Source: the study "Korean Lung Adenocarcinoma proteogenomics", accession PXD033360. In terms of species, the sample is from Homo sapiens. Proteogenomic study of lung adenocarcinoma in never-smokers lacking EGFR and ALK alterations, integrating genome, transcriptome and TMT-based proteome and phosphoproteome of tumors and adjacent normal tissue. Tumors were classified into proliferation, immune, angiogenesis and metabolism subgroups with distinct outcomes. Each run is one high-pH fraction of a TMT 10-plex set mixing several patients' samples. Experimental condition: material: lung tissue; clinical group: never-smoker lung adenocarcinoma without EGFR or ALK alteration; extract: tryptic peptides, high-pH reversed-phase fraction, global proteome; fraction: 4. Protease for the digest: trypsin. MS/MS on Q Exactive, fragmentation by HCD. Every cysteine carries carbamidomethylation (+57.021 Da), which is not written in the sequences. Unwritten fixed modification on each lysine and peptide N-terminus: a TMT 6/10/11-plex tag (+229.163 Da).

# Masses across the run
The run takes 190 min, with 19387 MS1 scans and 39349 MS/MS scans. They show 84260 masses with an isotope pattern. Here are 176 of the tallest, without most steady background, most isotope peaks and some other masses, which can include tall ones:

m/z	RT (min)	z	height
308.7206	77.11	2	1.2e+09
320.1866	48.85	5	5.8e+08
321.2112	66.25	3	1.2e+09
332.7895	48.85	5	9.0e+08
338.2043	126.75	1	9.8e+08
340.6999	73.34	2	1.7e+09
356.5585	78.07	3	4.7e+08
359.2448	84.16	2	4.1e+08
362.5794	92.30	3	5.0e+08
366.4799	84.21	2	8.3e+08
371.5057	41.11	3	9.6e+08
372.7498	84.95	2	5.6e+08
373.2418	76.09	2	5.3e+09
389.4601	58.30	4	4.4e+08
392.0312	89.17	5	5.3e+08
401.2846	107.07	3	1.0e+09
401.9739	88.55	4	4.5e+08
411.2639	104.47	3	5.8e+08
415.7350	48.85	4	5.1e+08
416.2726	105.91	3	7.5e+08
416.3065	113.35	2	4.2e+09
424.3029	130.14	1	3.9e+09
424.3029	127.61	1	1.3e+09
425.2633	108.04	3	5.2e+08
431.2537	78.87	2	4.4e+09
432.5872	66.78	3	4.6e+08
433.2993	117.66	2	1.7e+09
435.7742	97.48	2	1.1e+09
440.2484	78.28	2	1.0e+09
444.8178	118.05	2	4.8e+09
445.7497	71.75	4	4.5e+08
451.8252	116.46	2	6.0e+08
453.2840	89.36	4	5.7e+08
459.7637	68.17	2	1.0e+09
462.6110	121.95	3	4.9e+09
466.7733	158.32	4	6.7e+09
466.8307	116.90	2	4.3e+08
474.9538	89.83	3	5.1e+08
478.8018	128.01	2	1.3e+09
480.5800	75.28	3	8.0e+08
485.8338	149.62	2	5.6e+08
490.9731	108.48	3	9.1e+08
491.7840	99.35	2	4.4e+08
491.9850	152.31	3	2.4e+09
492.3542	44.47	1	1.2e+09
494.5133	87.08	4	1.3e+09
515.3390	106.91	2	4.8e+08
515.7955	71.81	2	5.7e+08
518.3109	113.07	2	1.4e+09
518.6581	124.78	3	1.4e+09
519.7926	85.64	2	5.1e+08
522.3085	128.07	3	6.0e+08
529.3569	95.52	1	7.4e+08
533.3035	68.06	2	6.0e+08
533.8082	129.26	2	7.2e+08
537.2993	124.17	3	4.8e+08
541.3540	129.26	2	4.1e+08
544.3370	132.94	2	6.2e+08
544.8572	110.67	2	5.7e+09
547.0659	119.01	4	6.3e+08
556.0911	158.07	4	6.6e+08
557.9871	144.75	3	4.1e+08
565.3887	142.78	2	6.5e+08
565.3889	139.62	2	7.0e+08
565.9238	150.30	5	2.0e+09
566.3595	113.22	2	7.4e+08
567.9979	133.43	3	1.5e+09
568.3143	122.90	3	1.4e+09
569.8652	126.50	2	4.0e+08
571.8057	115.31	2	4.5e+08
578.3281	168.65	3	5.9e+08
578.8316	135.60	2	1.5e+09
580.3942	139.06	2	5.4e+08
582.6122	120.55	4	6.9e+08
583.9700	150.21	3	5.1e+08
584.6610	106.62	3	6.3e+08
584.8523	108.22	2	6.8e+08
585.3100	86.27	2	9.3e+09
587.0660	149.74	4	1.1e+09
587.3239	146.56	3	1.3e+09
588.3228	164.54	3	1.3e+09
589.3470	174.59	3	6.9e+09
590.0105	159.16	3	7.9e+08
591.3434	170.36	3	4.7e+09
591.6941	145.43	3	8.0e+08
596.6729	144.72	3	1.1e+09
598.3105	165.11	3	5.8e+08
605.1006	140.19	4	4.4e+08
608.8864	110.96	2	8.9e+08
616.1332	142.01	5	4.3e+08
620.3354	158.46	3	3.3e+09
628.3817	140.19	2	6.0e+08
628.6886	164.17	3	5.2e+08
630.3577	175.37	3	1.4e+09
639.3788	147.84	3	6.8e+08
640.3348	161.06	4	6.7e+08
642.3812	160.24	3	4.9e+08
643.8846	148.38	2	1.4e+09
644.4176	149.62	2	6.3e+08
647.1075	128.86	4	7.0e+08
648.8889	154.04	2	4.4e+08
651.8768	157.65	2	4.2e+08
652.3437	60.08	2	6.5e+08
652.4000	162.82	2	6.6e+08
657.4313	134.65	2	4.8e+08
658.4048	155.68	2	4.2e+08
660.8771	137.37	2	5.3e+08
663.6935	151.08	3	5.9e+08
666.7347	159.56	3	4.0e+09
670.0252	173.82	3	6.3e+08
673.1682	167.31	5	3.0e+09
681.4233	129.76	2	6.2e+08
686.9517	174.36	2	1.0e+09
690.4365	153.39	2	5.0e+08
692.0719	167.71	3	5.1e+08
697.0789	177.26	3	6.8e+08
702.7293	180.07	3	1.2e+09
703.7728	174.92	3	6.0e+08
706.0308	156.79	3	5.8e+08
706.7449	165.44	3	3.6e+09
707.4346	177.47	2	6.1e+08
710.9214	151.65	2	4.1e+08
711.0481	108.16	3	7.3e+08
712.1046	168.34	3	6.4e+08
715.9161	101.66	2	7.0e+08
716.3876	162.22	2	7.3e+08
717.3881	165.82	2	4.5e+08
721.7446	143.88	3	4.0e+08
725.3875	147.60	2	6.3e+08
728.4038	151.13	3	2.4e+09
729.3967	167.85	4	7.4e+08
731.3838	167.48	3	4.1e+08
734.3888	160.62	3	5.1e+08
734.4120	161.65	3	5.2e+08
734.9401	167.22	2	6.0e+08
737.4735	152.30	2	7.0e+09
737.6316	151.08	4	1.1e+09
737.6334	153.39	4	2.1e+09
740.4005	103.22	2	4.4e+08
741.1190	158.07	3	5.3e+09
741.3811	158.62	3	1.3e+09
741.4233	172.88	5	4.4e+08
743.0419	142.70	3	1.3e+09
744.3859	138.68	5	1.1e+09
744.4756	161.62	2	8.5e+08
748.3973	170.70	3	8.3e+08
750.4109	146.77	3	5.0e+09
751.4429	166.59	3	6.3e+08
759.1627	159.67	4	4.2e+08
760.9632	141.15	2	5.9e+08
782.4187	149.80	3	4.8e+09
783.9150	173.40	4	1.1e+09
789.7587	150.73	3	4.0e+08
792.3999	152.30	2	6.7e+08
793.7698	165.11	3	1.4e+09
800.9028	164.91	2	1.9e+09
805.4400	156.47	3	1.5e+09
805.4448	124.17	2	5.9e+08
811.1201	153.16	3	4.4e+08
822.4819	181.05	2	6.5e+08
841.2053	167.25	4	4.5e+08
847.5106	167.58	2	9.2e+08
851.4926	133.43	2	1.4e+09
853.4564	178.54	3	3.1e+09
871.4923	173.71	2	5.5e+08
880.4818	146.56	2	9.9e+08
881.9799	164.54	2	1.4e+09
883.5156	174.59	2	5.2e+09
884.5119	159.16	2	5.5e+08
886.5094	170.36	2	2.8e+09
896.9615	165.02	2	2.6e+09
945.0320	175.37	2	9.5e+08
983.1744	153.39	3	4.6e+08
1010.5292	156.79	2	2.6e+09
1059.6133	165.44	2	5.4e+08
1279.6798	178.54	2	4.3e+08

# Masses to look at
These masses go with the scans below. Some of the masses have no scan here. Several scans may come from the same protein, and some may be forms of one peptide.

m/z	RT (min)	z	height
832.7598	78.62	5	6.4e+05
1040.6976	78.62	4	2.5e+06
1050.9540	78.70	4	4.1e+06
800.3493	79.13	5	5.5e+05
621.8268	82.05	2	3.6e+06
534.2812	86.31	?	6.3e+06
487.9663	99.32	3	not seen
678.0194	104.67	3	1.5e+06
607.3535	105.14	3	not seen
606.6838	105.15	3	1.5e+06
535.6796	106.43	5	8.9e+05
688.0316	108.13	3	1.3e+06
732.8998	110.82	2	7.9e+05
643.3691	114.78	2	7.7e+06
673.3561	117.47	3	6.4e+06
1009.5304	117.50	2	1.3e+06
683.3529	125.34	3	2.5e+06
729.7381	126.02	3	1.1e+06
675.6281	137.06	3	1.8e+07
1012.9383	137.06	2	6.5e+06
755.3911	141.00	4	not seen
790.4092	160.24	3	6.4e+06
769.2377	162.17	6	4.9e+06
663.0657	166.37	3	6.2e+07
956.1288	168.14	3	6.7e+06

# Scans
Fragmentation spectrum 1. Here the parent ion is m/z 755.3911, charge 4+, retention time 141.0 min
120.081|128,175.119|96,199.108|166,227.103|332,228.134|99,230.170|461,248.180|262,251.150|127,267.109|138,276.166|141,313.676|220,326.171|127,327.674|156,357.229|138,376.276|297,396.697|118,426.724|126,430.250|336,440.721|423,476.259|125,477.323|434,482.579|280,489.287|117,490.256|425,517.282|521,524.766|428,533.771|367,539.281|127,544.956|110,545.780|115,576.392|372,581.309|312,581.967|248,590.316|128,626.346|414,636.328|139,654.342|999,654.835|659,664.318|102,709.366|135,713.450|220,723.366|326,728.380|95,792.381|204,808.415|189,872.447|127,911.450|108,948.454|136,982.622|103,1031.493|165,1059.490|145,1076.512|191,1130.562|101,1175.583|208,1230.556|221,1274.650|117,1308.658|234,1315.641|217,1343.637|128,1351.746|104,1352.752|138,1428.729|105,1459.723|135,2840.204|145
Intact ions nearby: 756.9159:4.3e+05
Call: AESHPEVSIEHLGQVVQCSREEGLV [probable]
Protein: Mucin-5AC (MUC5AC, P98088)
Peak labels: 199.108 int PE-CO, 227.103 int PE, 228.134 int QV, 230.170 cleaved tag, 251.150 int HL, 267.109 int EH, 326.171 int PEV, 327.674 b_4++, 430.250 b_2, 440.721 b_6++, 482.579 b_11+++, 489.287 a_3, 490.256 b_7++, 517.282 b_3, 524.766 b_8-H2O++, 533.771 b_8++, 539.281 b_13+++, 581.309 b_9-H2O++, 581.967 b_14+++, 590.316 b_9++, 626.346 a_4, 636.328 b_4-H2O, 654.342 b_4, 654.835 b_10++, 723.366 b_11++, 808.415 b_13++, 872.447 b_14++, 911.450 y_16-H2O++, 1059.490 y_9-H2O, 1308.658 b_10

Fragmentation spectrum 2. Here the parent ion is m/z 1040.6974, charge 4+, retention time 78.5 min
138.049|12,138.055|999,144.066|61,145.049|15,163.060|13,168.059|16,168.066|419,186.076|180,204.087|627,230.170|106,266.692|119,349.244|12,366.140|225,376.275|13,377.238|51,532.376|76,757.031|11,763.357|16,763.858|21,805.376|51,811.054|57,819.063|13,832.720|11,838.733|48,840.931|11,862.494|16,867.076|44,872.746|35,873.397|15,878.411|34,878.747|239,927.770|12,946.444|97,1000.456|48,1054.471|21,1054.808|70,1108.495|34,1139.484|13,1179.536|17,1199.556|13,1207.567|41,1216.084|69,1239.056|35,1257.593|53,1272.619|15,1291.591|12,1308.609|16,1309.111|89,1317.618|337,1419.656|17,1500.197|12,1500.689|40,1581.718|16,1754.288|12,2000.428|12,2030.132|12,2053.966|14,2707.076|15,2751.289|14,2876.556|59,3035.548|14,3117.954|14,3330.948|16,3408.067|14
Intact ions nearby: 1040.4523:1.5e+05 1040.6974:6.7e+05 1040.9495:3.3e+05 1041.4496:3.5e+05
Call: FANNTEGQCGTCTNDRK carrying about 1728 Da of N-glycan of unsettled composition, taking the precursor as the M+1 isotope peak [probable]
Protein: Mucin-5AC (MUC5AC, P98088)
Peak labels: 138.055 oxonium HexNAc fragment, 144.066 oxonium HexNAc fragment, 168.066 oxonium HexNAc-2H2O, 186.076 oxonium HexNAc-H2O, 204.087 oxonium HexNAc, 230.170 cleaved tag, 266.692 y_2++, 349.244 a_1, 366.140 oxonium HexHexNAc, 376.275 y_1, 377.238 b_1, 532.376 y_2, 763.357 y_11++, 763.858 y_11++ isotope, 811.054 Y0+++, 862.494 y_5, 878.411 y_13++, 878.747 Y1+++, 946.444 b_7-NH3, 1000.456 Y3+++, 1054.471 Y4+++, 1054.808 Y4+++ isotope, 1108.495 Y5+++, 1216.084 Y0++, 1317.618 Y1++, 1500.197 Y3++, 1500.689 Y3++ isotope

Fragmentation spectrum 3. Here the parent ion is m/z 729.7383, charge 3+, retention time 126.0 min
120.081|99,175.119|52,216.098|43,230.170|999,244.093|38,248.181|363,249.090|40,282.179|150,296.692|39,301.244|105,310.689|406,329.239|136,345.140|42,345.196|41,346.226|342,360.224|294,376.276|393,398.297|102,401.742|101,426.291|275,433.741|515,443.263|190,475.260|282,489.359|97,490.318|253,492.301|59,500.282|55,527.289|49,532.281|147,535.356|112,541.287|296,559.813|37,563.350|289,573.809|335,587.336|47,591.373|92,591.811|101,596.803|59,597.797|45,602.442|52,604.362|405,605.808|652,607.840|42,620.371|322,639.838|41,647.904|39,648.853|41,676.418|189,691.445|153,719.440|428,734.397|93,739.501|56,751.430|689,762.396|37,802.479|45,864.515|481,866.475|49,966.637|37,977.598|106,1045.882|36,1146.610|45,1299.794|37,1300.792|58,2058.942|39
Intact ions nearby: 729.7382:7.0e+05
Call: PVHGVM(+15.99)TNEIIFNNK [secure]
Protein: Mucin-5AC (MUC5AC, P98088)
Peak labels: 120.081 imm(F), 216.098 int TN, 230.170 cleaved tag, 244.093 int NE, 249.090 int M(+15.99)T, 282.179 b_3++, 310.689 b_4++, 345.140 int TNE, 360.224 b_5++, 376.276 y_1, 398.297 a_2, 426.291 b_2, 433.741 b_6++, 475.260 b_7-H2O++, 490.318 y_2, 532.281 b_8-H2O++, 535.356 a_3, 541.287 b_8++, 563.350 b_3, 587.336 y_3-NH3, 596.803 b_9-H2O++, 604.362 y_3, 605.808 b_9++, 620.371 b_4, 691.445 a_5, 719.440 b_5, 734.397 y_4-NH3, 751.430 y_4, 802.479 b_6-CH4SO, 864.515 y_5, 866.475 b_6, 977.598 y_6, 1146.610 b_9-CH4SO

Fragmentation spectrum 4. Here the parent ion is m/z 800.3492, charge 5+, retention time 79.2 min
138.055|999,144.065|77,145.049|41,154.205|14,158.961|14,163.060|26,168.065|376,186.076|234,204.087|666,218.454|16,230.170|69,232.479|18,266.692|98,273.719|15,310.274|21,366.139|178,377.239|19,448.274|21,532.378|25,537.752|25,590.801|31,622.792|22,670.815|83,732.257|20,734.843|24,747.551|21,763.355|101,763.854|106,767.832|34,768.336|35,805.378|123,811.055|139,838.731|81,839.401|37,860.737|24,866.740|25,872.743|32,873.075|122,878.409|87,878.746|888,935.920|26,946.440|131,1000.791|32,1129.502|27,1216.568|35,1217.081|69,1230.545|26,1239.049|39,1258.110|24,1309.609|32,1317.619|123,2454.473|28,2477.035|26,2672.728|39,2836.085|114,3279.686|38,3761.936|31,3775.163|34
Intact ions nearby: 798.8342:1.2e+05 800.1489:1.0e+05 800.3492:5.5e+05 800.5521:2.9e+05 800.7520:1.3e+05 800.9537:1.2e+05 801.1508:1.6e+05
Call: FANNTEGQCGTCTNDRK with an N-glycan of about 1566 Da, composition not settled, taking the precursor as the M+1 isotope peak [probable]
Protein: Mucin-5AC (MUC5AC, P98088)
Peak labels: 138.055 oxonium HexNAc fragment, 144.065 oxonium HexNAc fragment, 168.065 oxonium HexNAc-2H2O, 186.076 oxonium HexNAc-H2O, 204.087 oxonium HexNAc, 230.170 cleaved tag, 266.692 y_2++, 366.139 oxonium HexHexNAc, 377.239 b_1, 448.274 b_2, 532.378 y_2, 590.801 y_8++, 670.815 y_9++, 734.843 y_10++, 763.355 y_11++, 763.854 y_11++ isotope, 811.055 Y0+++, 878.409 y_13++, 878.746 Y1+++, 946.440 b_7-NH3, 1317.619 Y1++

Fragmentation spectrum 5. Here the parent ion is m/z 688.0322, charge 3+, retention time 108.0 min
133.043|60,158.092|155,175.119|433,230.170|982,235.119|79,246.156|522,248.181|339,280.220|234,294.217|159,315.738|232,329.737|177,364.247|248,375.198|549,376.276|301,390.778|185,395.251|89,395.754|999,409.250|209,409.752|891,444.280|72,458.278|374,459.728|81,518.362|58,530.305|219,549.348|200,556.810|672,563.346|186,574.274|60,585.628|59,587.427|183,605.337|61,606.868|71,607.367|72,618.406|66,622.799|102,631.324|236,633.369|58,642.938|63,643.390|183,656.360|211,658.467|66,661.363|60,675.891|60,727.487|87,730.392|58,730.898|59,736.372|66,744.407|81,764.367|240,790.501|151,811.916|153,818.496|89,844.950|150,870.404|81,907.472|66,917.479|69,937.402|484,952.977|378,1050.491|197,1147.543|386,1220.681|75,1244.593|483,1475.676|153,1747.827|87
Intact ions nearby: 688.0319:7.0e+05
Call: KACPPLSCSLDEAR [secure]
Protein: Mucin-5AC (MUC5AC, P98088)
Peak labels: 133.043 imm(C(cam)), 158.092 y_1-NH3, 175.119 y_1, 230.170 cleaved tag, 246.156 y_2, 294.217 b_1++, 329.737 b_2++, 375.198 y_3, 409.752 b_3++, 458.278 b_4++, 563.346 b_6++, 574.274 y_10++, 587.427 b_1, 606.868 b_7++, 607.367 b_7++ isotope, 622.799 y_11++, 658.467 b_2, 730.392 b_9++, 730.898 b_9++ isotope, 790.501 a_3, 818.496 b_3, 937.402 y_8, 1050.491 y_9, 1147.543 y_10, 1244.593 y_11

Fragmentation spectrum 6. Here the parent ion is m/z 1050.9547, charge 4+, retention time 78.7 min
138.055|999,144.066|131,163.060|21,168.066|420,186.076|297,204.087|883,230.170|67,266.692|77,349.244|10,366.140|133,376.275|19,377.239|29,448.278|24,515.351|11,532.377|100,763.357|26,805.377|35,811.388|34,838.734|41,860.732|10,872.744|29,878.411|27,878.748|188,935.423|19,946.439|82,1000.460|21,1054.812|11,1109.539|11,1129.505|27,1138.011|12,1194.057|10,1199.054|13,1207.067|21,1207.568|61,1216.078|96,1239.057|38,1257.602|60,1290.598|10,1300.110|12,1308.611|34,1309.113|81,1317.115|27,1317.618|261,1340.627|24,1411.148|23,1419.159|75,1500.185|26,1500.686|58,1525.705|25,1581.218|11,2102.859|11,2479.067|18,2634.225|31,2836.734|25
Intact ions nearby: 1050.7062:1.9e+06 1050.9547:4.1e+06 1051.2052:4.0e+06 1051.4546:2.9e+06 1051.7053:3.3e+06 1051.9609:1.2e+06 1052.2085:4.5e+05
Call: FANNTEGQCGTCTNDRK plus an N-glycan near 1769 Da; its composition is open, taking the precursor as the M+1 isotope peak [probable]
Protein: Mucin-5AC (MUC5AC, P98088)
Peak labels: 138.055 oxonium HexNAc fragment, 144.066 oxonium HexNAc fragment, 168.066 oxonium HexNAc-2H2O, 186.076 oxonium HexNAc-H2O, 204.087 oxonium HexNAc, 230.170 cleaved tag, 266.692 y_2++, 349.244 a_1, 366.140 oxonium HexHexNAc, 376.275 y_1, 377.239 b_1, 448.278 b_2, 515.351 y_2-NH3, 532.377 y_2, 763.357 y_11++, 878.748 Y1+++, 935.423 y_14++, 1000.460 Y3+++, 1216.078 Y0++, 1317.618 Y1++, 1340.627 y_9, 1419.159 Y2++, 1500.185 Y3++, 1500.686 Y3++ isotope, 1525.705 y_11, 1581.218 Y4++, 2634.225 Y1

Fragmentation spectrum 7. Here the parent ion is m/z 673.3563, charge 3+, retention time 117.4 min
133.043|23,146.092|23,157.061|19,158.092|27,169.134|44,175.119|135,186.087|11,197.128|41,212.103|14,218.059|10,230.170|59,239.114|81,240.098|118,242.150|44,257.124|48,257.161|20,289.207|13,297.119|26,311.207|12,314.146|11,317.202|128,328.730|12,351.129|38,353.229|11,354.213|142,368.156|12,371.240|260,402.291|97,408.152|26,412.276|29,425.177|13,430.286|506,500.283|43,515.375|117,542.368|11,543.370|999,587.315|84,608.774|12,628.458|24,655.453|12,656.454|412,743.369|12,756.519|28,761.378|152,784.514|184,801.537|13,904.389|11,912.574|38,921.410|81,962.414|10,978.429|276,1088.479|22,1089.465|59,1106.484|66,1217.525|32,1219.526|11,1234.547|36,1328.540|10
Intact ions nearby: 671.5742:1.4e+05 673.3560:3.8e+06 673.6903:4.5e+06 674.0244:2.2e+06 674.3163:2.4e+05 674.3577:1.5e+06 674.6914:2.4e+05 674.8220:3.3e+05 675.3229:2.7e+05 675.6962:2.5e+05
Call: SLIIQQQGCSSSEPVR [secure]
Protein: Mucin-5AC (MUC5AC, P98088)
Peak labels: 133.043 imm(C(cam)), 158.092 y_1-NH3, 169.134 int PV-CO, 175.119 y_1, 186.087 int QG, 197.128 int PV, 218.059 int GC, 230.170 cleaved tag, 242.150 int IQ, 257.124 int QQ, 257.161 y_2-NH3, 289.207 a_1, 314.146 int QQG, 317.202 b_1, 353.229 y_3-H2O, 354.213 y_3-NH3, 371.240 y_3, 402.291 a_2, 412.276 b_2-H2O, 430.286 b_2, 500.283 y_4, 515.375 a_3, 543.370 b_3, 587.315 y_5, 608.774 y_11-H2O++, 628.458 a_4, 656.454 b_4, 743.369 y_7-H2O, 756.519 a_5, 761.378 y_7, 784.514 b_5, 904.389 y_8-NH3, 912.574 b_6, 921.410 y_8, 978.429 y_9, 1088.479 y_10-H2O, 1089.465 y_10-NH3, 1106.484 y_10, 1217.525 y_11-NH3, 1234.547 y_11

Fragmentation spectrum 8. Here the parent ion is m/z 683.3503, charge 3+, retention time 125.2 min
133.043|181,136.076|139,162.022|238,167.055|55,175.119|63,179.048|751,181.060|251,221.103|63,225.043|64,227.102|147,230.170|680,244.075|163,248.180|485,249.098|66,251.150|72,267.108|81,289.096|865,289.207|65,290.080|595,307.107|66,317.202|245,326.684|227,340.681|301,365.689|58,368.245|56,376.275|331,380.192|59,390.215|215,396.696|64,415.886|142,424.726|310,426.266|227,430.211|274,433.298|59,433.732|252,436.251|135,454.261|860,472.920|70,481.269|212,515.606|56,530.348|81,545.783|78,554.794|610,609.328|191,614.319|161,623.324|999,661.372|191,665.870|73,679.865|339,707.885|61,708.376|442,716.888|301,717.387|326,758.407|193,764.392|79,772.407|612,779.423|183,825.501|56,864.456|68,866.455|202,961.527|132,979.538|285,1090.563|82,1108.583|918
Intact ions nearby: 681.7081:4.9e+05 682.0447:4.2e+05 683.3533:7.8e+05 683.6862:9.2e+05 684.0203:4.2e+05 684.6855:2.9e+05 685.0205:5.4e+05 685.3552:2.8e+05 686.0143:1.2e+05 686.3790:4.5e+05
Call: SHPEVSIEHLGQVVQC [secure]
Protein: Mucin-5AC (MUC5AC, P98088)
Peak labels: 133.043 imm(C(cam)), 179.048 y_1, 227.102 int PE, 230.170 cleaved tag, 249.098 int EH-H2O, 251.150 int HL, 267.108 int EH, 289.096 y_2-H2O, 289.207 a_1, 290.080 y_2-NH3, 307.107 y_2, 317.202 b_1, 340.681 b_4++, 380.192 int IEH, 390.215 b_5++, 424.726 b_6-H2O++, 426.266 a_2, 433.732 b_6++, 436.251 b_2-H2O, 454.261 b_2, 481.269 b_7-H2O++, 545.783 b_8-H2O++, 554.794 b_8++, 614.319 b_9-H2O++, 623.324 b_9++, 679.865 b_10++, 708.376 b_11++, 772.407 b_12++, 779.423 b_5, 866.455 b_6, 961.527 b_7-H2O, 979.538 b_7, 1090.563 b_8-H2O, 1108.583 b_8

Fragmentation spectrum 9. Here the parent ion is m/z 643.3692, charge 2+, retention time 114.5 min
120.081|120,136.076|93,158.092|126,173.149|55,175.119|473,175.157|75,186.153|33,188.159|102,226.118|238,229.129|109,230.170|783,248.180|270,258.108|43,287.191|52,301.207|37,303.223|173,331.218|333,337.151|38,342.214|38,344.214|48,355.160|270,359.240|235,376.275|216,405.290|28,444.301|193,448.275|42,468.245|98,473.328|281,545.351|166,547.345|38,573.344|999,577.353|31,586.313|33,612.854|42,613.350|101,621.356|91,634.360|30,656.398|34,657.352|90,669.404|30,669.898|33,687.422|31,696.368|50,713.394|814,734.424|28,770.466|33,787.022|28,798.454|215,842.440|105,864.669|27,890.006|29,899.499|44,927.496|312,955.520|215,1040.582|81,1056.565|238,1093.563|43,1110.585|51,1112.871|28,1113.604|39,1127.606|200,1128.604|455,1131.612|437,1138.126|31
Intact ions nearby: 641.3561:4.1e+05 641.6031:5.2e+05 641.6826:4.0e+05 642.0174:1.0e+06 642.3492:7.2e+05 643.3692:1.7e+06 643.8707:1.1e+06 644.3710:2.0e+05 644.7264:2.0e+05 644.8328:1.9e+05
Call: TLEPQELAR [secure]
Protein: Ataxin-2-like protein (ATXN2L, Q8WWM7)
Peak labels: 158.092 y_1-NH3, 175.119 y_1, 226.118 int PQ, 229.129 y_2-NH3, 230.170 cleaved tag, 258.108 int QE, 303.223 a_1, 331.218 b_1, 337.151 int EPQ-H2O, 342.214 y_3-NH3, 355.160 int EPQ, 359.240 y_3, 444.301 b_2, 468.245 int LEPQ, 545.351 a_3, 573.344 b_3, 634.360 prec-H2O++, 696.368 y_6-NH3, 713.394 y_6, 770.466 a_5, 798.454 b_5, 842.440 y_7, 899.499 a_6, 927.496 b_6, 955.520 y_8, 1040.582 b_7

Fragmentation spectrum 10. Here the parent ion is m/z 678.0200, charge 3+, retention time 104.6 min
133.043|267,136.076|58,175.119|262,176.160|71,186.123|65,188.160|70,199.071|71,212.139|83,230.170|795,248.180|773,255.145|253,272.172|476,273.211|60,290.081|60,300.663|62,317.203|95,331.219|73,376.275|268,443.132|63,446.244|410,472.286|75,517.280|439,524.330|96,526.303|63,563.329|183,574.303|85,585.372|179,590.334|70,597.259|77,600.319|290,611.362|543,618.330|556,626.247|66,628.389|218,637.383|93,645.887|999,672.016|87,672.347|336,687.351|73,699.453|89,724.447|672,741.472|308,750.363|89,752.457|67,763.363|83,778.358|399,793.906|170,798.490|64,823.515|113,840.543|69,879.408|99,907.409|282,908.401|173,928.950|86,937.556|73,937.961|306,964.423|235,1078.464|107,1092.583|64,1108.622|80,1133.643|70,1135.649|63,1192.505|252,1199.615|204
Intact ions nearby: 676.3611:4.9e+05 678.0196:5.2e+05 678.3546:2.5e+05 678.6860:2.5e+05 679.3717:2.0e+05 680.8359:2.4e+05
Call: SEATCEGNNVISLRPR [secure]
Protein: Mucin-5AC (MUC5AC, P98088)
Peak labels: 133.043 imm(C(cam)), 175.119 y_1, 230.170 cleaved tag, 255.145 y_2-NH3, 272.172 y_2, 290.081 int CE, 317.203 b_1, 446.244 b_2, 517.280 b_3, 524.330 y_4-NH3, 526.303 y_9-NH3++, 563.329 y_10++, 590.334 a_4, 600.319 b_4-H2O, 611.362 y_5-NH3, 618.330 b_4, 628.389 y_5, 672.016 prec-H2O+++, 672.347 prec-NH3+++, 724.447 y_6-NH3, 741.472 y_6, 750.363 a_5, 778.358 b_5, 793.906 y_14++, 823.515 y_7-NH3, 840.543 y_7, 879.408 a_6, 907.409 b_6, 937.556 y_8-NH3, 964.423 b_7, 1078.464 b_8, 1108.622 y_10-NH3, 1192.505 b_9

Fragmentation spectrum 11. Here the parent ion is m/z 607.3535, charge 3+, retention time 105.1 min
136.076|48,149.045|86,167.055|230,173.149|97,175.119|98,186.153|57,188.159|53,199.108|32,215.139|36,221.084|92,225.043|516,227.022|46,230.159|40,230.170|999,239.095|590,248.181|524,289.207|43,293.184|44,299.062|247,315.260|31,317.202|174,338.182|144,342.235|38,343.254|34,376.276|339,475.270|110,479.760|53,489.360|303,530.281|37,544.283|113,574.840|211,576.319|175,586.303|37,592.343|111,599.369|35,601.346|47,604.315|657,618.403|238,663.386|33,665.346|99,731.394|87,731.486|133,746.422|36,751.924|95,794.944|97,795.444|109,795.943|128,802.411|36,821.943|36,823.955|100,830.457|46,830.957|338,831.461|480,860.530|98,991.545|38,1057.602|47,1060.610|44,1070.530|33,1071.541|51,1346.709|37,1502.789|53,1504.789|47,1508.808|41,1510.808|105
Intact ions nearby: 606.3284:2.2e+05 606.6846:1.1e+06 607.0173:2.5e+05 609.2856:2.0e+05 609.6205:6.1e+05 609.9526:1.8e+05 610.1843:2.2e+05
Call: STGEPTREIELK via the M+2 peak [secure]
Protein: Testis-expressed protein 2 (TEX2, Q8IWB9)
Peak labels: 230.170 cleaved tag, 289.207 a_1, 317.202 b_1, 376.276 y_1, 475.270 b_3, 479.760 b_7++, 489.360 y_2, 544.283 b_8++, 576.319 a_4, 586.303 b_4-H2O, 604.315 b_4, 618.403 y_3, 663.386 y_9-H2O++, 665.346 b_10++, 731.486 y_4, 802.411 b_6, 860.530 y_5, 1070.530 b_8-NH3, 1071.541 b_8-NH3 isotope

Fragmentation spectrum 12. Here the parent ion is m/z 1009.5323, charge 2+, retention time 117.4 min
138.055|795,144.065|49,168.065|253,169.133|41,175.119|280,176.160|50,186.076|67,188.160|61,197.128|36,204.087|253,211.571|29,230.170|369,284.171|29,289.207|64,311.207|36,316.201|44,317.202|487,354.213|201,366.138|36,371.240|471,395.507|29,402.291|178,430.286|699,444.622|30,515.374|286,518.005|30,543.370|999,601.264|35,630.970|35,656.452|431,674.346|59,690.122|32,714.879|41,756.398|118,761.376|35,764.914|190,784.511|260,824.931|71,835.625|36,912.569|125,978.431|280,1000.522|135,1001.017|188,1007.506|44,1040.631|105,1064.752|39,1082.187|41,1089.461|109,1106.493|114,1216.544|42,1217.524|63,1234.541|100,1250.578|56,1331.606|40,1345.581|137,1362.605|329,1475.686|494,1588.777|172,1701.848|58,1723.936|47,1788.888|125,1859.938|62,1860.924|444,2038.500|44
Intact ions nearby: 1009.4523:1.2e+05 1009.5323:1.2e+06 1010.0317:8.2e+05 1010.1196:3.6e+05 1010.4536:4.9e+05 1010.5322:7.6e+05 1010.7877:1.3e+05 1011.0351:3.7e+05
Same neutral mass as scan 7, at another charge and at about the same time. Recurring here: that scan's b_5, b_6, y_1, y_3, y_7, y_9, y_10 and y_11.
Call: SLIIQQQGCSSSEPVR [secure]
Protein: Mucin-5AC (MUC5AC, P98088)
Peak labels: 169.133 int PV-CO, 175.119 y_1, 197.128 int PV, 230.170 cleaved tag, 289.207 a_1, 317.202 b_1, 354.213 y_3-NH3, 371.240 y_3, 402.291 a_2, 430.286 b_2, 515.374 a_3, 543.370 b_3, 656.452 b_4, 674.346 y_6, 761.376 y_7, 784.511 b_5, 912.569 b_6, 978.431 y_9, 1000.522 prec-H2O++, 1001.017 prec-NH3++, 1040.631 b_7, 1089.461 y_10-NH3, 1106.493 y_10, 1216.544 y_11-H2O, 1217.524 y_11-NH3, 1234.541 y_11, 1345.581 y_12-NH3, 1362.605 y_12, 1475.686 y_13, 1588.777 y_14, 1701.848 y_15

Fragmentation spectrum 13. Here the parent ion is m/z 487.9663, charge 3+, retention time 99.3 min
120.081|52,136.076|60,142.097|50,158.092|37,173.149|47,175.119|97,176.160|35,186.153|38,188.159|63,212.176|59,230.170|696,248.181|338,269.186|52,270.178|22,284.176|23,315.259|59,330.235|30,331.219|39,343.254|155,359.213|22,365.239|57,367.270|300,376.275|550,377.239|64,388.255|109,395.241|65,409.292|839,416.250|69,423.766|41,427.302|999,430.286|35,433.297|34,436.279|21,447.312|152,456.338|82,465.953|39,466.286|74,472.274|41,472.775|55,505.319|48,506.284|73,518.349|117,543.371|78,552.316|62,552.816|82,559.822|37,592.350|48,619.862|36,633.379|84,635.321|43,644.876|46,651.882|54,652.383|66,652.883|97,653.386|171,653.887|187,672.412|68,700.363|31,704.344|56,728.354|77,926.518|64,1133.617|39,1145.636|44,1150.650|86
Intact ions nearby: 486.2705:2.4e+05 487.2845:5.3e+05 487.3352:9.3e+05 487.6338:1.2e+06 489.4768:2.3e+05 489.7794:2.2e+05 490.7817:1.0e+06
Call: LLSERDAAK via the M+1 peak [secure]
Protein: Protocadherin beta-9 (PCDHB9, Q9Y5E1) (or a close relative)
Peak labels: 230.170 cleaved tag, 315.259 a_1, 343.254 b_1, 376.275 y_1, 395.241 y_5++, 430.286 y_2-NH3, 447.312 y_2, 456.338 b_2, 472.274 b_6++, 472.775 b_6++ isotope, 518.349 y_3, 543.371 b_3, 559.822 y_8++, 633.379 y_4, 672.412 b_4, 926.518 b_6-NH3

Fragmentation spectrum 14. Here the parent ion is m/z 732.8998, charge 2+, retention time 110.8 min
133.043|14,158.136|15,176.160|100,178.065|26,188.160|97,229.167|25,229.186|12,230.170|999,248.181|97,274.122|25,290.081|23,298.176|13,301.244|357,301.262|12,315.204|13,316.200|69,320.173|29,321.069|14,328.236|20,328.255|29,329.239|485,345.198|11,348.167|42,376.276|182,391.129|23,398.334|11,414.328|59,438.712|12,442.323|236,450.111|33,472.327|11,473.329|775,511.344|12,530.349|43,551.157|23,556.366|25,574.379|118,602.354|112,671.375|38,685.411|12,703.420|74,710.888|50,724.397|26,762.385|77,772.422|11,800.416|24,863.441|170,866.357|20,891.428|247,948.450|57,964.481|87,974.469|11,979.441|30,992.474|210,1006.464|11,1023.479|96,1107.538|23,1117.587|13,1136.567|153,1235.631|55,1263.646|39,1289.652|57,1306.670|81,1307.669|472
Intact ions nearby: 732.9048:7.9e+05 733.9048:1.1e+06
Call: VLCCETPK [secure]
Protein: Mucin-5AC (MUC5AC, P98088)
Peak labels: 133.043 imm(C(cam)), 230.170 cleaved tag, 274.122 int LC, 290.081 int CE, 301.244 a_1, 321.069 int CC, 329.239 b_1, 376.276 y_1, 391.129 int CET, 414.328 a_2, 442.323 b_2, 450.111 int CCE, 473.329 y_2, 551.157 int CCET, 556.366 y_3-H2O, 574.379 y_3, 602.354 b_3, 685.411 y_4-H2O, 703.420 y_4, 762.385 b_4, 891.428 b_5, 964.481 a_6, 974.469 b_6-H2O, 992.474 b_6, 1006.464 y_6-NH3, 1023.479 y_6, 1136.567 y_7

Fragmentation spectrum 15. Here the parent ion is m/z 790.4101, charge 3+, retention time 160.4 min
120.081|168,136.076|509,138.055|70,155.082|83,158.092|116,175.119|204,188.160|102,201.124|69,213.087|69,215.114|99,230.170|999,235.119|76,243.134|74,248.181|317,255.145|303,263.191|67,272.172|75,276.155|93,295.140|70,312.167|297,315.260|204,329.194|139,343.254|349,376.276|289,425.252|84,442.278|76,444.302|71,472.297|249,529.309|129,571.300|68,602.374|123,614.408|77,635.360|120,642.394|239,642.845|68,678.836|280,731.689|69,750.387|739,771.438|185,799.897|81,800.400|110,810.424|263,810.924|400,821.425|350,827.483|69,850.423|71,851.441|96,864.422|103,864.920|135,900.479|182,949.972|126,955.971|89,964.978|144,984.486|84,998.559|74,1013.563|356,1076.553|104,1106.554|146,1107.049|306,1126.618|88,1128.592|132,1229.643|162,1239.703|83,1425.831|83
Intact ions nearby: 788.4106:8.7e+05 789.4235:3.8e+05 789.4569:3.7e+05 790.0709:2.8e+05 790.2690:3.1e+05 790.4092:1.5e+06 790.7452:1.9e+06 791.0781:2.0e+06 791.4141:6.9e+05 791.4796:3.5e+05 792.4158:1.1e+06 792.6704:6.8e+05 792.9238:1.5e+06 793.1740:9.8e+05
Call: LEYDAYRTDLEELSLGPR [secure]
Protein: Arfaptin-2 (ARFIP2, P53365)
Peak labels: 136.076 imm(Y), 155.082 int GP, 158.092 y_1-NH3, 175.119 y_1, 201.124 int LS, 230.170 cleaved tag, 243.134 int LE, 255.145 y_2-NH3, 272.172 y_2, 312.167 y_3-NH3, 315.260 a_1, 329.194 y_3, 343.254 b_1, 425.252 y_4-NH3, 442.278 y_4, 444.302 a_2, 472.297 b_2, 529.309 y_5, 635.360 b_3, 642.394 y_6, 678.836 b_9++, 750.387 b_4, 771.438 y_7, 799.897 b_11++, 800.400 b_11++ isotope, 810.424 y_14++, 810.924 y_14++ isotope, 821.425 b_5, 864.422 b_12++, 864.920 b_12++ isotope, 900.479 y_8, 955.971 b_14-NH3++, 984.486 b_6, 1013.563 y_9, 1128.592 y_10, 1229.643 y_11

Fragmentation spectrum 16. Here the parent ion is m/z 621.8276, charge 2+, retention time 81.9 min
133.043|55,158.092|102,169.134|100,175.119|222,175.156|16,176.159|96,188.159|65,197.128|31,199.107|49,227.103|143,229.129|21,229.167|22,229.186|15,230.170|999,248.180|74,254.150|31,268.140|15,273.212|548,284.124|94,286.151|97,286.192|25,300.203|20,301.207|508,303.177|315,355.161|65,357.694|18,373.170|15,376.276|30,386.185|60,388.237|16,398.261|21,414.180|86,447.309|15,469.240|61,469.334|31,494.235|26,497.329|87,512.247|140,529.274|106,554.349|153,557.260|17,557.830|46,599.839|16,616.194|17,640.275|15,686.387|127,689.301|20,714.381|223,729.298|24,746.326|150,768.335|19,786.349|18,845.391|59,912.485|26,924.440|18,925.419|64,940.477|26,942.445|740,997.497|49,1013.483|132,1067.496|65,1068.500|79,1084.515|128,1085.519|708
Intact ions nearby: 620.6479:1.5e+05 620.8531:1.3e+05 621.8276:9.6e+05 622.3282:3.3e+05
Call: APVGCPEGAR [secure]
Protein: Mucin-5AC (MUC5AC, P98088)
Peak labels: 133.043 imm(C(cam)), 158.092 y_1-NH3, 169.134 int PV-CO, 175.119 y_1, 197.128 int PV, 199.107 int PE-CO, 227.103 int PE, 229.129 y_2-NH3, 230.170 cleaved tag, 254.150 int PVG, 273.212 a_1, 284.124 int PEG, 286.151 y_3-NH3, 301.207 b_1, 303.177 y_3, 355.161 int PEGA, 398.261 b_2, 414.180 int PVGC, 469.334 a_3, 497.329 b_3, 512.247 y_5-NH3, 529.274 y_5, 554.349 b_4, 640.275 int PVGCPE, 686.387 a_5, 689.301 y_6, 714.381 b_5, 729.298 y_7-NH3, 746.326 y_7, 845.391 y_8, 912.485 a_7, 924.440 y_9-H2O, 925.419 y_9-NH3, 940.477 b_7, 942.445 y_9, 997.497 b_8

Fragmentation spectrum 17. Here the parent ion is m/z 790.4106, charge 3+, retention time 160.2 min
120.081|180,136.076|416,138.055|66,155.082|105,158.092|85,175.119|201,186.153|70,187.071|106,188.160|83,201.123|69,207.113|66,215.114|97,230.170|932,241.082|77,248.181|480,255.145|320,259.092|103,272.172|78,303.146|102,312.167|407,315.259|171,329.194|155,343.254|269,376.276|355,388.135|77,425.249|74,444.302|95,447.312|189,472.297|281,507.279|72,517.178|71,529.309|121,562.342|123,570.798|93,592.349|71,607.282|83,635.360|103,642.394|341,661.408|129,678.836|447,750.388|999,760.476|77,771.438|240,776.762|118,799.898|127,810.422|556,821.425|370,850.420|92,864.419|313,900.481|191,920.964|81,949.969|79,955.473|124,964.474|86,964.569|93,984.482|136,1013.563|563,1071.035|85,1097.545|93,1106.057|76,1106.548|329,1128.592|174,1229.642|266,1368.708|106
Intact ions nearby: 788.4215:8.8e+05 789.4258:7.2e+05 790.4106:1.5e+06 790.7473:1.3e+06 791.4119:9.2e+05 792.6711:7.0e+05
Same precursor as scan 15 and at about the same time. Recurring here: scan 15's y_5, y_6, y_7, y_8, y_9, y_10, y_11 and y_14++.
Call: LEYDAYRTDLEELSLGPR [secure]
Protein: Arfaptin-2 (ARFIP2, P53365)
Peak labels: 136.076 imm(Y), 155.082 int GP, 158.092 y_1-NH3, 175.119 y_1, 187.071 int DA, 201.123 int LS, 230.170 cleaved tag, 241.082 int EE-H2O, 255.145 y_2-NH3, 259.092 int EE, 272.172 y_2, 312.167 y_3-NH3, 315.259 a_1, 329.194 y_3, 343.254 b_1, 425.249 y_4-NH3, 444.302 a_2, 472.297 b_2, 529.309 y_5, 570.798 b_7++, 635.360 b_3, 642.394 y_6, 678.836 b_9++, 750.388 b_4, 771.438 y_7, 799.898 b_11++, 810.422 y_14++, 821.425 b_5, 864.419 b_12++, 900.481 y_8, 920.964 b_13++, 955.473 b_14-H2O++, 964.474 b_14++, 984.482 b_6, 1013.563 y_9, 1128.592 y_10, 1229.642 y_11, 1368.708 y_12-NH3

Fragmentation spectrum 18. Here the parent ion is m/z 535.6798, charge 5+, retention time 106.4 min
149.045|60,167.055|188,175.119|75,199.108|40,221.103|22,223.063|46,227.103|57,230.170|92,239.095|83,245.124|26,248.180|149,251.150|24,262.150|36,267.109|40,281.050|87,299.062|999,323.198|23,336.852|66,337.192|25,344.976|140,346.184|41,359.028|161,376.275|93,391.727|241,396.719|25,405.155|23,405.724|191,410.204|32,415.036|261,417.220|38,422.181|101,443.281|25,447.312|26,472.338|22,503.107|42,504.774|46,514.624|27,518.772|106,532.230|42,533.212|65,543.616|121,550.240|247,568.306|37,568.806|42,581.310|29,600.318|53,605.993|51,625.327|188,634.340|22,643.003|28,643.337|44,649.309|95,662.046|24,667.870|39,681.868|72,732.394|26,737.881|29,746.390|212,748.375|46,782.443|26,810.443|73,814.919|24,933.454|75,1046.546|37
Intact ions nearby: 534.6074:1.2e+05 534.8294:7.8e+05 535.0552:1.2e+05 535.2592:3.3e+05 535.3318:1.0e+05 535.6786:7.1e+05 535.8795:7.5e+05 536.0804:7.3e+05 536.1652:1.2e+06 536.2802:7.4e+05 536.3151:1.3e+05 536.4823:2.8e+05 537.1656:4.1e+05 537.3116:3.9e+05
Call: RAESHPEVNIEHLGQVVQCSR [secure]
Protein: Mucin-5AC (MUC5AC, P98088)
Peak labels: 175.119 y_1, 230.170 cleaved tag, 245.124 y_2-NH3, 262.150 y_2, 267.109 y_4-NH3++, 337.192 b_4++, 346.184 b_7+++, 396.719 b_5-H2O++, 405.155 y_3-NH3, 405.724 b_5++, 417.220 b_9+++, 422.181 y_3, 518.772 b_7++, 532.230 y_4-H2O, 533.212 y_4-NH3, 543.616 b_12+++, 550.240 y_4, 568.306 b_8++, 568.806 b_8++ isotope, 581.310 b_13+++, 600.318 b_14+++, 625.327 b_9++, 643.003 b_15+++, 643.337 b_15+++ isotope, 649.309 y_5, 681.868 b_10++, 737.881 b_11-NH3++, 746.390 b_11++, 748.375 y_6, 782.443 a_5, 810.443 b_5, 814.919 b_12++, 933.454 y_8, 1046.546 y_9

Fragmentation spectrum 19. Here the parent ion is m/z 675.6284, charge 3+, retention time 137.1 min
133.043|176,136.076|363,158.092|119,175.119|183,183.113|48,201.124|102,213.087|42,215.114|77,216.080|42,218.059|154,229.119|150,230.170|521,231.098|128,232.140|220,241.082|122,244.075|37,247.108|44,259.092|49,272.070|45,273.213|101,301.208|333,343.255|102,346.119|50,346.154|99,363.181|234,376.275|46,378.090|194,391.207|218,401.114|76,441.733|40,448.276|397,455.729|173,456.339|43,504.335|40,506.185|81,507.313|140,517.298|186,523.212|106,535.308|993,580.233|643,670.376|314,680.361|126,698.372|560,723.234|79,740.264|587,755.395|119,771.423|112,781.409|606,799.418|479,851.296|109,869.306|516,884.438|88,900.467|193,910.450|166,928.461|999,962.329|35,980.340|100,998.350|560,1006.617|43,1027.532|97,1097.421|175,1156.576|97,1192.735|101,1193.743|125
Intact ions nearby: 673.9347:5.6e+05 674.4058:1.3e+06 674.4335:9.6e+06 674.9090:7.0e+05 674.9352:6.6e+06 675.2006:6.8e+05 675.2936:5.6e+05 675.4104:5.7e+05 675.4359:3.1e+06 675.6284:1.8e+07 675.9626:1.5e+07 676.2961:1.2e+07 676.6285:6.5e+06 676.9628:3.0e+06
Call: AFSYTEVEECGCMGR [secure]
Protein: Mucin-5AC (MUC5AC, P98088)
Peak labels: 133.043 imm(C(cam)), 136.076 imm(Y), 158.092 y_1-NH3, 175.119 y_1, 201.124 int EV-CO, 213.087 int TE-H2O, 215.114 y_2-NH3, 218.059 int CG, 229.119 int EV, 230.170 cleaved tag, 231.098 int TE, 232.140 y_2, 241.082 int EE-H2O, 259.092 int EE, 273.213 a_1, 301.208 b_1, 346.154 y_3-NH3, 363.181 y_3, 378.090 int CGC, 448.276 b_2, 506.185 y_4-NH3, 507.313 a_3, 517.298 b_3-H2O, 523.212 y_4, 535.308 b_3, 580.233 y_5, 670.376 a_4, 680.361 b_4-H2O, 698.372 b_4, 723.234 y_6-NH3, 740.264 y_6, 771.423 a_5, 781.409 b_5-H2O, 799.418 b_5, 851.296 y_7-H2O, 869.306 y_7, 900.467 a_6, 910.450 b_6-H2O, 928.461 b_6, 980.340 y_8-H2O, 998.350 y_8, 1027.532 b_7, 1097.421 y_9, 1156.576 b_8

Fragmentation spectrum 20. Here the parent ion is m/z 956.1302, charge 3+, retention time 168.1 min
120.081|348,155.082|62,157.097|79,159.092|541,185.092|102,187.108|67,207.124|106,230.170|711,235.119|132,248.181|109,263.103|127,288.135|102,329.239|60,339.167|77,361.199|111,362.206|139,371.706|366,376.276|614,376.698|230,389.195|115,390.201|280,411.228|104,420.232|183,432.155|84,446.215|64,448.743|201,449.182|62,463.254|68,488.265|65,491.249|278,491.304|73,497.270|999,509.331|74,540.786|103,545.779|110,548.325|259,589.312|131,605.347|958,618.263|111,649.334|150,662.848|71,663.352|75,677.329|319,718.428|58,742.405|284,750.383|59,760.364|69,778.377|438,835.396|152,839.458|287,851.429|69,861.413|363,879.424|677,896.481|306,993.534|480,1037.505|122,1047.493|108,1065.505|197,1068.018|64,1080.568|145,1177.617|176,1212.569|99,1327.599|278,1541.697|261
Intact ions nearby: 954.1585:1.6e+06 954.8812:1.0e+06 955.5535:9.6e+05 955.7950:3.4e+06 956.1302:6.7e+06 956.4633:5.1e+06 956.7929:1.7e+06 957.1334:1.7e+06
Call: CTWTTWFDVDFPSPGPHGGDK via the M+1 peak [secure]
Protein: Mucin-5AC (MUC5AC, P98088)
Peak labels: 120.081 imm(F), 155.082 int PG, 157.097 int PS-CO, 159.092 imm(W), 185.092 int PS, 207.124 int PH-CO, 230.170 cleaved tag, 235.119 int PH, 263.103 int FD, 288.135 int TW, 339.167 int PSPG, 362.206 a_1, 371.706 y_5++, 376.276 y_1, 389.195 int PGPH, 390.201 b_1, 411.228 y_6-H2O++, 420.232 y_6++, 446.215 int PGPHG, 448.743 y_7++, 449.182 int WFD, 463.254 a_2, 488.265 y_8-H2O++, 491.249 b_2, 491.304 y_2, 497.270 y_8++, 540.786 y_9++, 548.325 y_3, 589.312 y_10++, 605.347 y_4, 649.334 a_3, 662.848 y_11++, 663.352 y_11++ isotope, 677.329 b_3, 742.405 y_5, 750.383 a_4, 760.364 b_4-H2O, 778.377 b_4, 839.458 y_6, 851.429 a_5, 861.413 b_5-H2O, 879.424 b_5, 896.481 y_7, 993.534 y_8, 1037.505 a_6, 1047.493 b_6-H2O, 1065.505 b_6, 1080.568 y_9, 1177.617 y_10, 1212.569 b_7, 1327.599 b_8, 1541.697 b_10

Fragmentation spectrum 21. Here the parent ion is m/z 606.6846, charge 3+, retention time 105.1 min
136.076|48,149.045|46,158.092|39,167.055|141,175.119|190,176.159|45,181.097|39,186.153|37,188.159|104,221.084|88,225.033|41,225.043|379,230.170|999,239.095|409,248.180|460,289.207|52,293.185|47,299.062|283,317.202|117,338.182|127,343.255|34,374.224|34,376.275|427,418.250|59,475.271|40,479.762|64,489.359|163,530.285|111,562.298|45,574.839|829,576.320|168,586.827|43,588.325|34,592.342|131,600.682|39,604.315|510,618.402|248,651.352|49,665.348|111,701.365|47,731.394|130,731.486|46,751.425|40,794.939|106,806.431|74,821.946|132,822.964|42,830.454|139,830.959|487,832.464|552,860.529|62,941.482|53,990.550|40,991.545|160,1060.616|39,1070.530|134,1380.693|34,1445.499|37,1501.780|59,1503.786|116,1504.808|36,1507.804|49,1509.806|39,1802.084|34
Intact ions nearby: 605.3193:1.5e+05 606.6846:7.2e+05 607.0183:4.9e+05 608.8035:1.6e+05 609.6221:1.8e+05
Call: STGEPTREIELK [secure]
Protein: Testis-expressed protein 2 (TEX2, Q8IWB9)
Peak labels: 230.170 cleaved tag, 289.207 a_1, 317.202 b_1, 376.275 y_1, 418.250 b_2, 475.271 b_3, 479.762 b_7++, 489.359 y_2, 576.320 a_4, 600.682 prec-H2O+++, 604.315 b_4, 618.402 y_3, 665.348 b_10++, 701.365 b_5, 731.486 y_4, 751.425 y_11++, 860.529 y_5, 941.482 b_7-NH3, 1070.530 b_8-NH3

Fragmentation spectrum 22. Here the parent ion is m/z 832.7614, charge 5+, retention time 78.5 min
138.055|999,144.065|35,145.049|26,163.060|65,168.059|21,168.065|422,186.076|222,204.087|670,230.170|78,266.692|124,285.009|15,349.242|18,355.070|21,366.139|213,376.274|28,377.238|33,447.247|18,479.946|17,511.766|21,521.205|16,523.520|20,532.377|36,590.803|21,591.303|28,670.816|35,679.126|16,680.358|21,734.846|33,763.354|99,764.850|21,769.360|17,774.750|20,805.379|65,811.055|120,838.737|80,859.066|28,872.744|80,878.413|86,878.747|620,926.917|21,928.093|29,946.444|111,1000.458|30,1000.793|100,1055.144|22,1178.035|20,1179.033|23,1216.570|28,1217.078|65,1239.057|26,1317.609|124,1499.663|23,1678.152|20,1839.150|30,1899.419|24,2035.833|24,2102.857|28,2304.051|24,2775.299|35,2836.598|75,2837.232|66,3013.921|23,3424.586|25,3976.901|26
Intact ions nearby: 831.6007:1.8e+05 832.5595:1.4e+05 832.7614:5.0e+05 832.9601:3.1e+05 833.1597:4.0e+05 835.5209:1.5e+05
Call: FANNTEGQCGTCTNDRK carrying about 1728 Da of N-glycan of unsettled composition, taking the precursor as the M+1 isotope peak [probable]
Protein: Mucin-5AC (MUC5AC, P98088)
Peak labels: 138.055 oxonium HexNAc fragment, 144.065 oxonium HexNAc fragment, 168.065 oxonium HexNAc-2H2O, 186.076 oxonium HexNAc-H2O, 204.087 oxonium HexNAc, 230.170 cleaved tag, 266.692 y_2++, 349.242 a_1, 366.139 oxonium HexHexNAc, 376.274 y_1, 377.238 b_1, 511.766 y_6++, 532.377 y_2, 590.803 y_8++, 591.303 y_8++ isotope, 670.816 y_9++, 734.846 y_10++, 763.354 y_11++, 811.055 Y0+++, 878.747 Y1+++, 926.917 y_14-NH3++, 946.444 b_7-NH3, 1000.458 Y3+++, 1000.793 Y3+++ isotope, 1317.609 Y1++

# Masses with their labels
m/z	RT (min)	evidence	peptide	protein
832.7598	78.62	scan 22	FANNTEGQCGTCTNDRK carrying about 1728 Da of N-glycan of unsettled composition, taking the precursor as the M+1 isotope peak	MUC5AC
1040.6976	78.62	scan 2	FANNTEGQCGTCTNDRK plus an N-glycan near 1728 Da; its composition is open, taking the precursor as the M+1 isotope peak	MUC5AC
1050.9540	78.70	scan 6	FANNTEGQCGTCTNDRK, glycosylated (about 1769 Da of glycan, composition uncertain), taking the precursor as the M+1 isotope peak	MUC5AC
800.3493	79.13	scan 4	FANNTEGQCGTCTNDRK, glycosylated (about 1566 Da of glycan, composition uncertain), taking the precursor as the M+1 isotope peak	MUC5AC
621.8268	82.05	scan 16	APVGCPEGAR	MUC5AC
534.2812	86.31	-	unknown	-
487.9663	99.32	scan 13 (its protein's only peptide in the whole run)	LLSERDAAK via the M+1 peak	PCDHB9 (or a close relative) (rests on one peptide)
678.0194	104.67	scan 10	SEATCEGNNVISLRPR	MUC5AC
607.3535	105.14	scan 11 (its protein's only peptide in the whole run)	STGEPTREIELK via the M+2 peak	TEX2 (rests on one peptide)
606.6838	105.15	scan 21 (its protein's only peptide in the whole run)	STGEPTREIELK	TEX2 (rests on one peptide)
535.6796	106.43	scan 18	RAESHPEVNIEHLGQVVQCSR	MUC5AC
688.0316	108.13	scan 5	KACPPLSCSLDEAR	MUC5AC
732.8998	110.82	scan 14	VLCCETPK	MUC5AC
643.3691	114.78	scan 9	TLEPQELAR	ATXN2L
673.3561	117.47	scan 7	SLIIQQQGCSSSEPVR	MUC5AC
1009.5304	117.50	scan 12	SLIIQQQGCSSSEPVR	MUC5AC
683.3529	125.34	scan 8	SHPEVSIEHLGQVVQC	MUC5AC
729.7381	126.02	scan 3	PVHGVM(+15.99)TNEIIFNNK	MUC5AC
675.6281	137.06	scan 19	AFSYTEVEECGCMGR	MUC5AC
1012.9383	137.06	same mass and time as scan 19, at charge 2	AFSYTEVEECGCMGR	MUC5AC
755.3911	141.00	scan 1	AESHPEVSIEHLGQVVQCSREEGLV	MUC5AC
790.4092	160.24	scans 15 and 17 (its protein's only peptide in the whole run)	LEYDAYRTDLEELSLGPR	ARFIP2 (rests on one peptide)
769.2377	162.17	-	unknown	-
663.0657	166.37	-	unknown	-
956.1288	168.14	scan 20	CTWTTWFDVDFPSPGPHGGDK via the M+1 peak	MUC5AC

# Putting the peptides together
- Scans 1, 2, 3, 4, 5, 6, 7, 8, 10, 12, 14, 16, 18, 19, 20 and 22: 12 peptides of Mucin-5AC (MUC5AC, P98088). These scans cover residues 1796-1811, 2120-2140, 2211-2218, 3273-3297, 4677-4697, 4871-4886, 4994-5008, 5055-5071, 5353-5362, 5496-5509, 5538-5553 and 5603-5617 of its 5654 residues.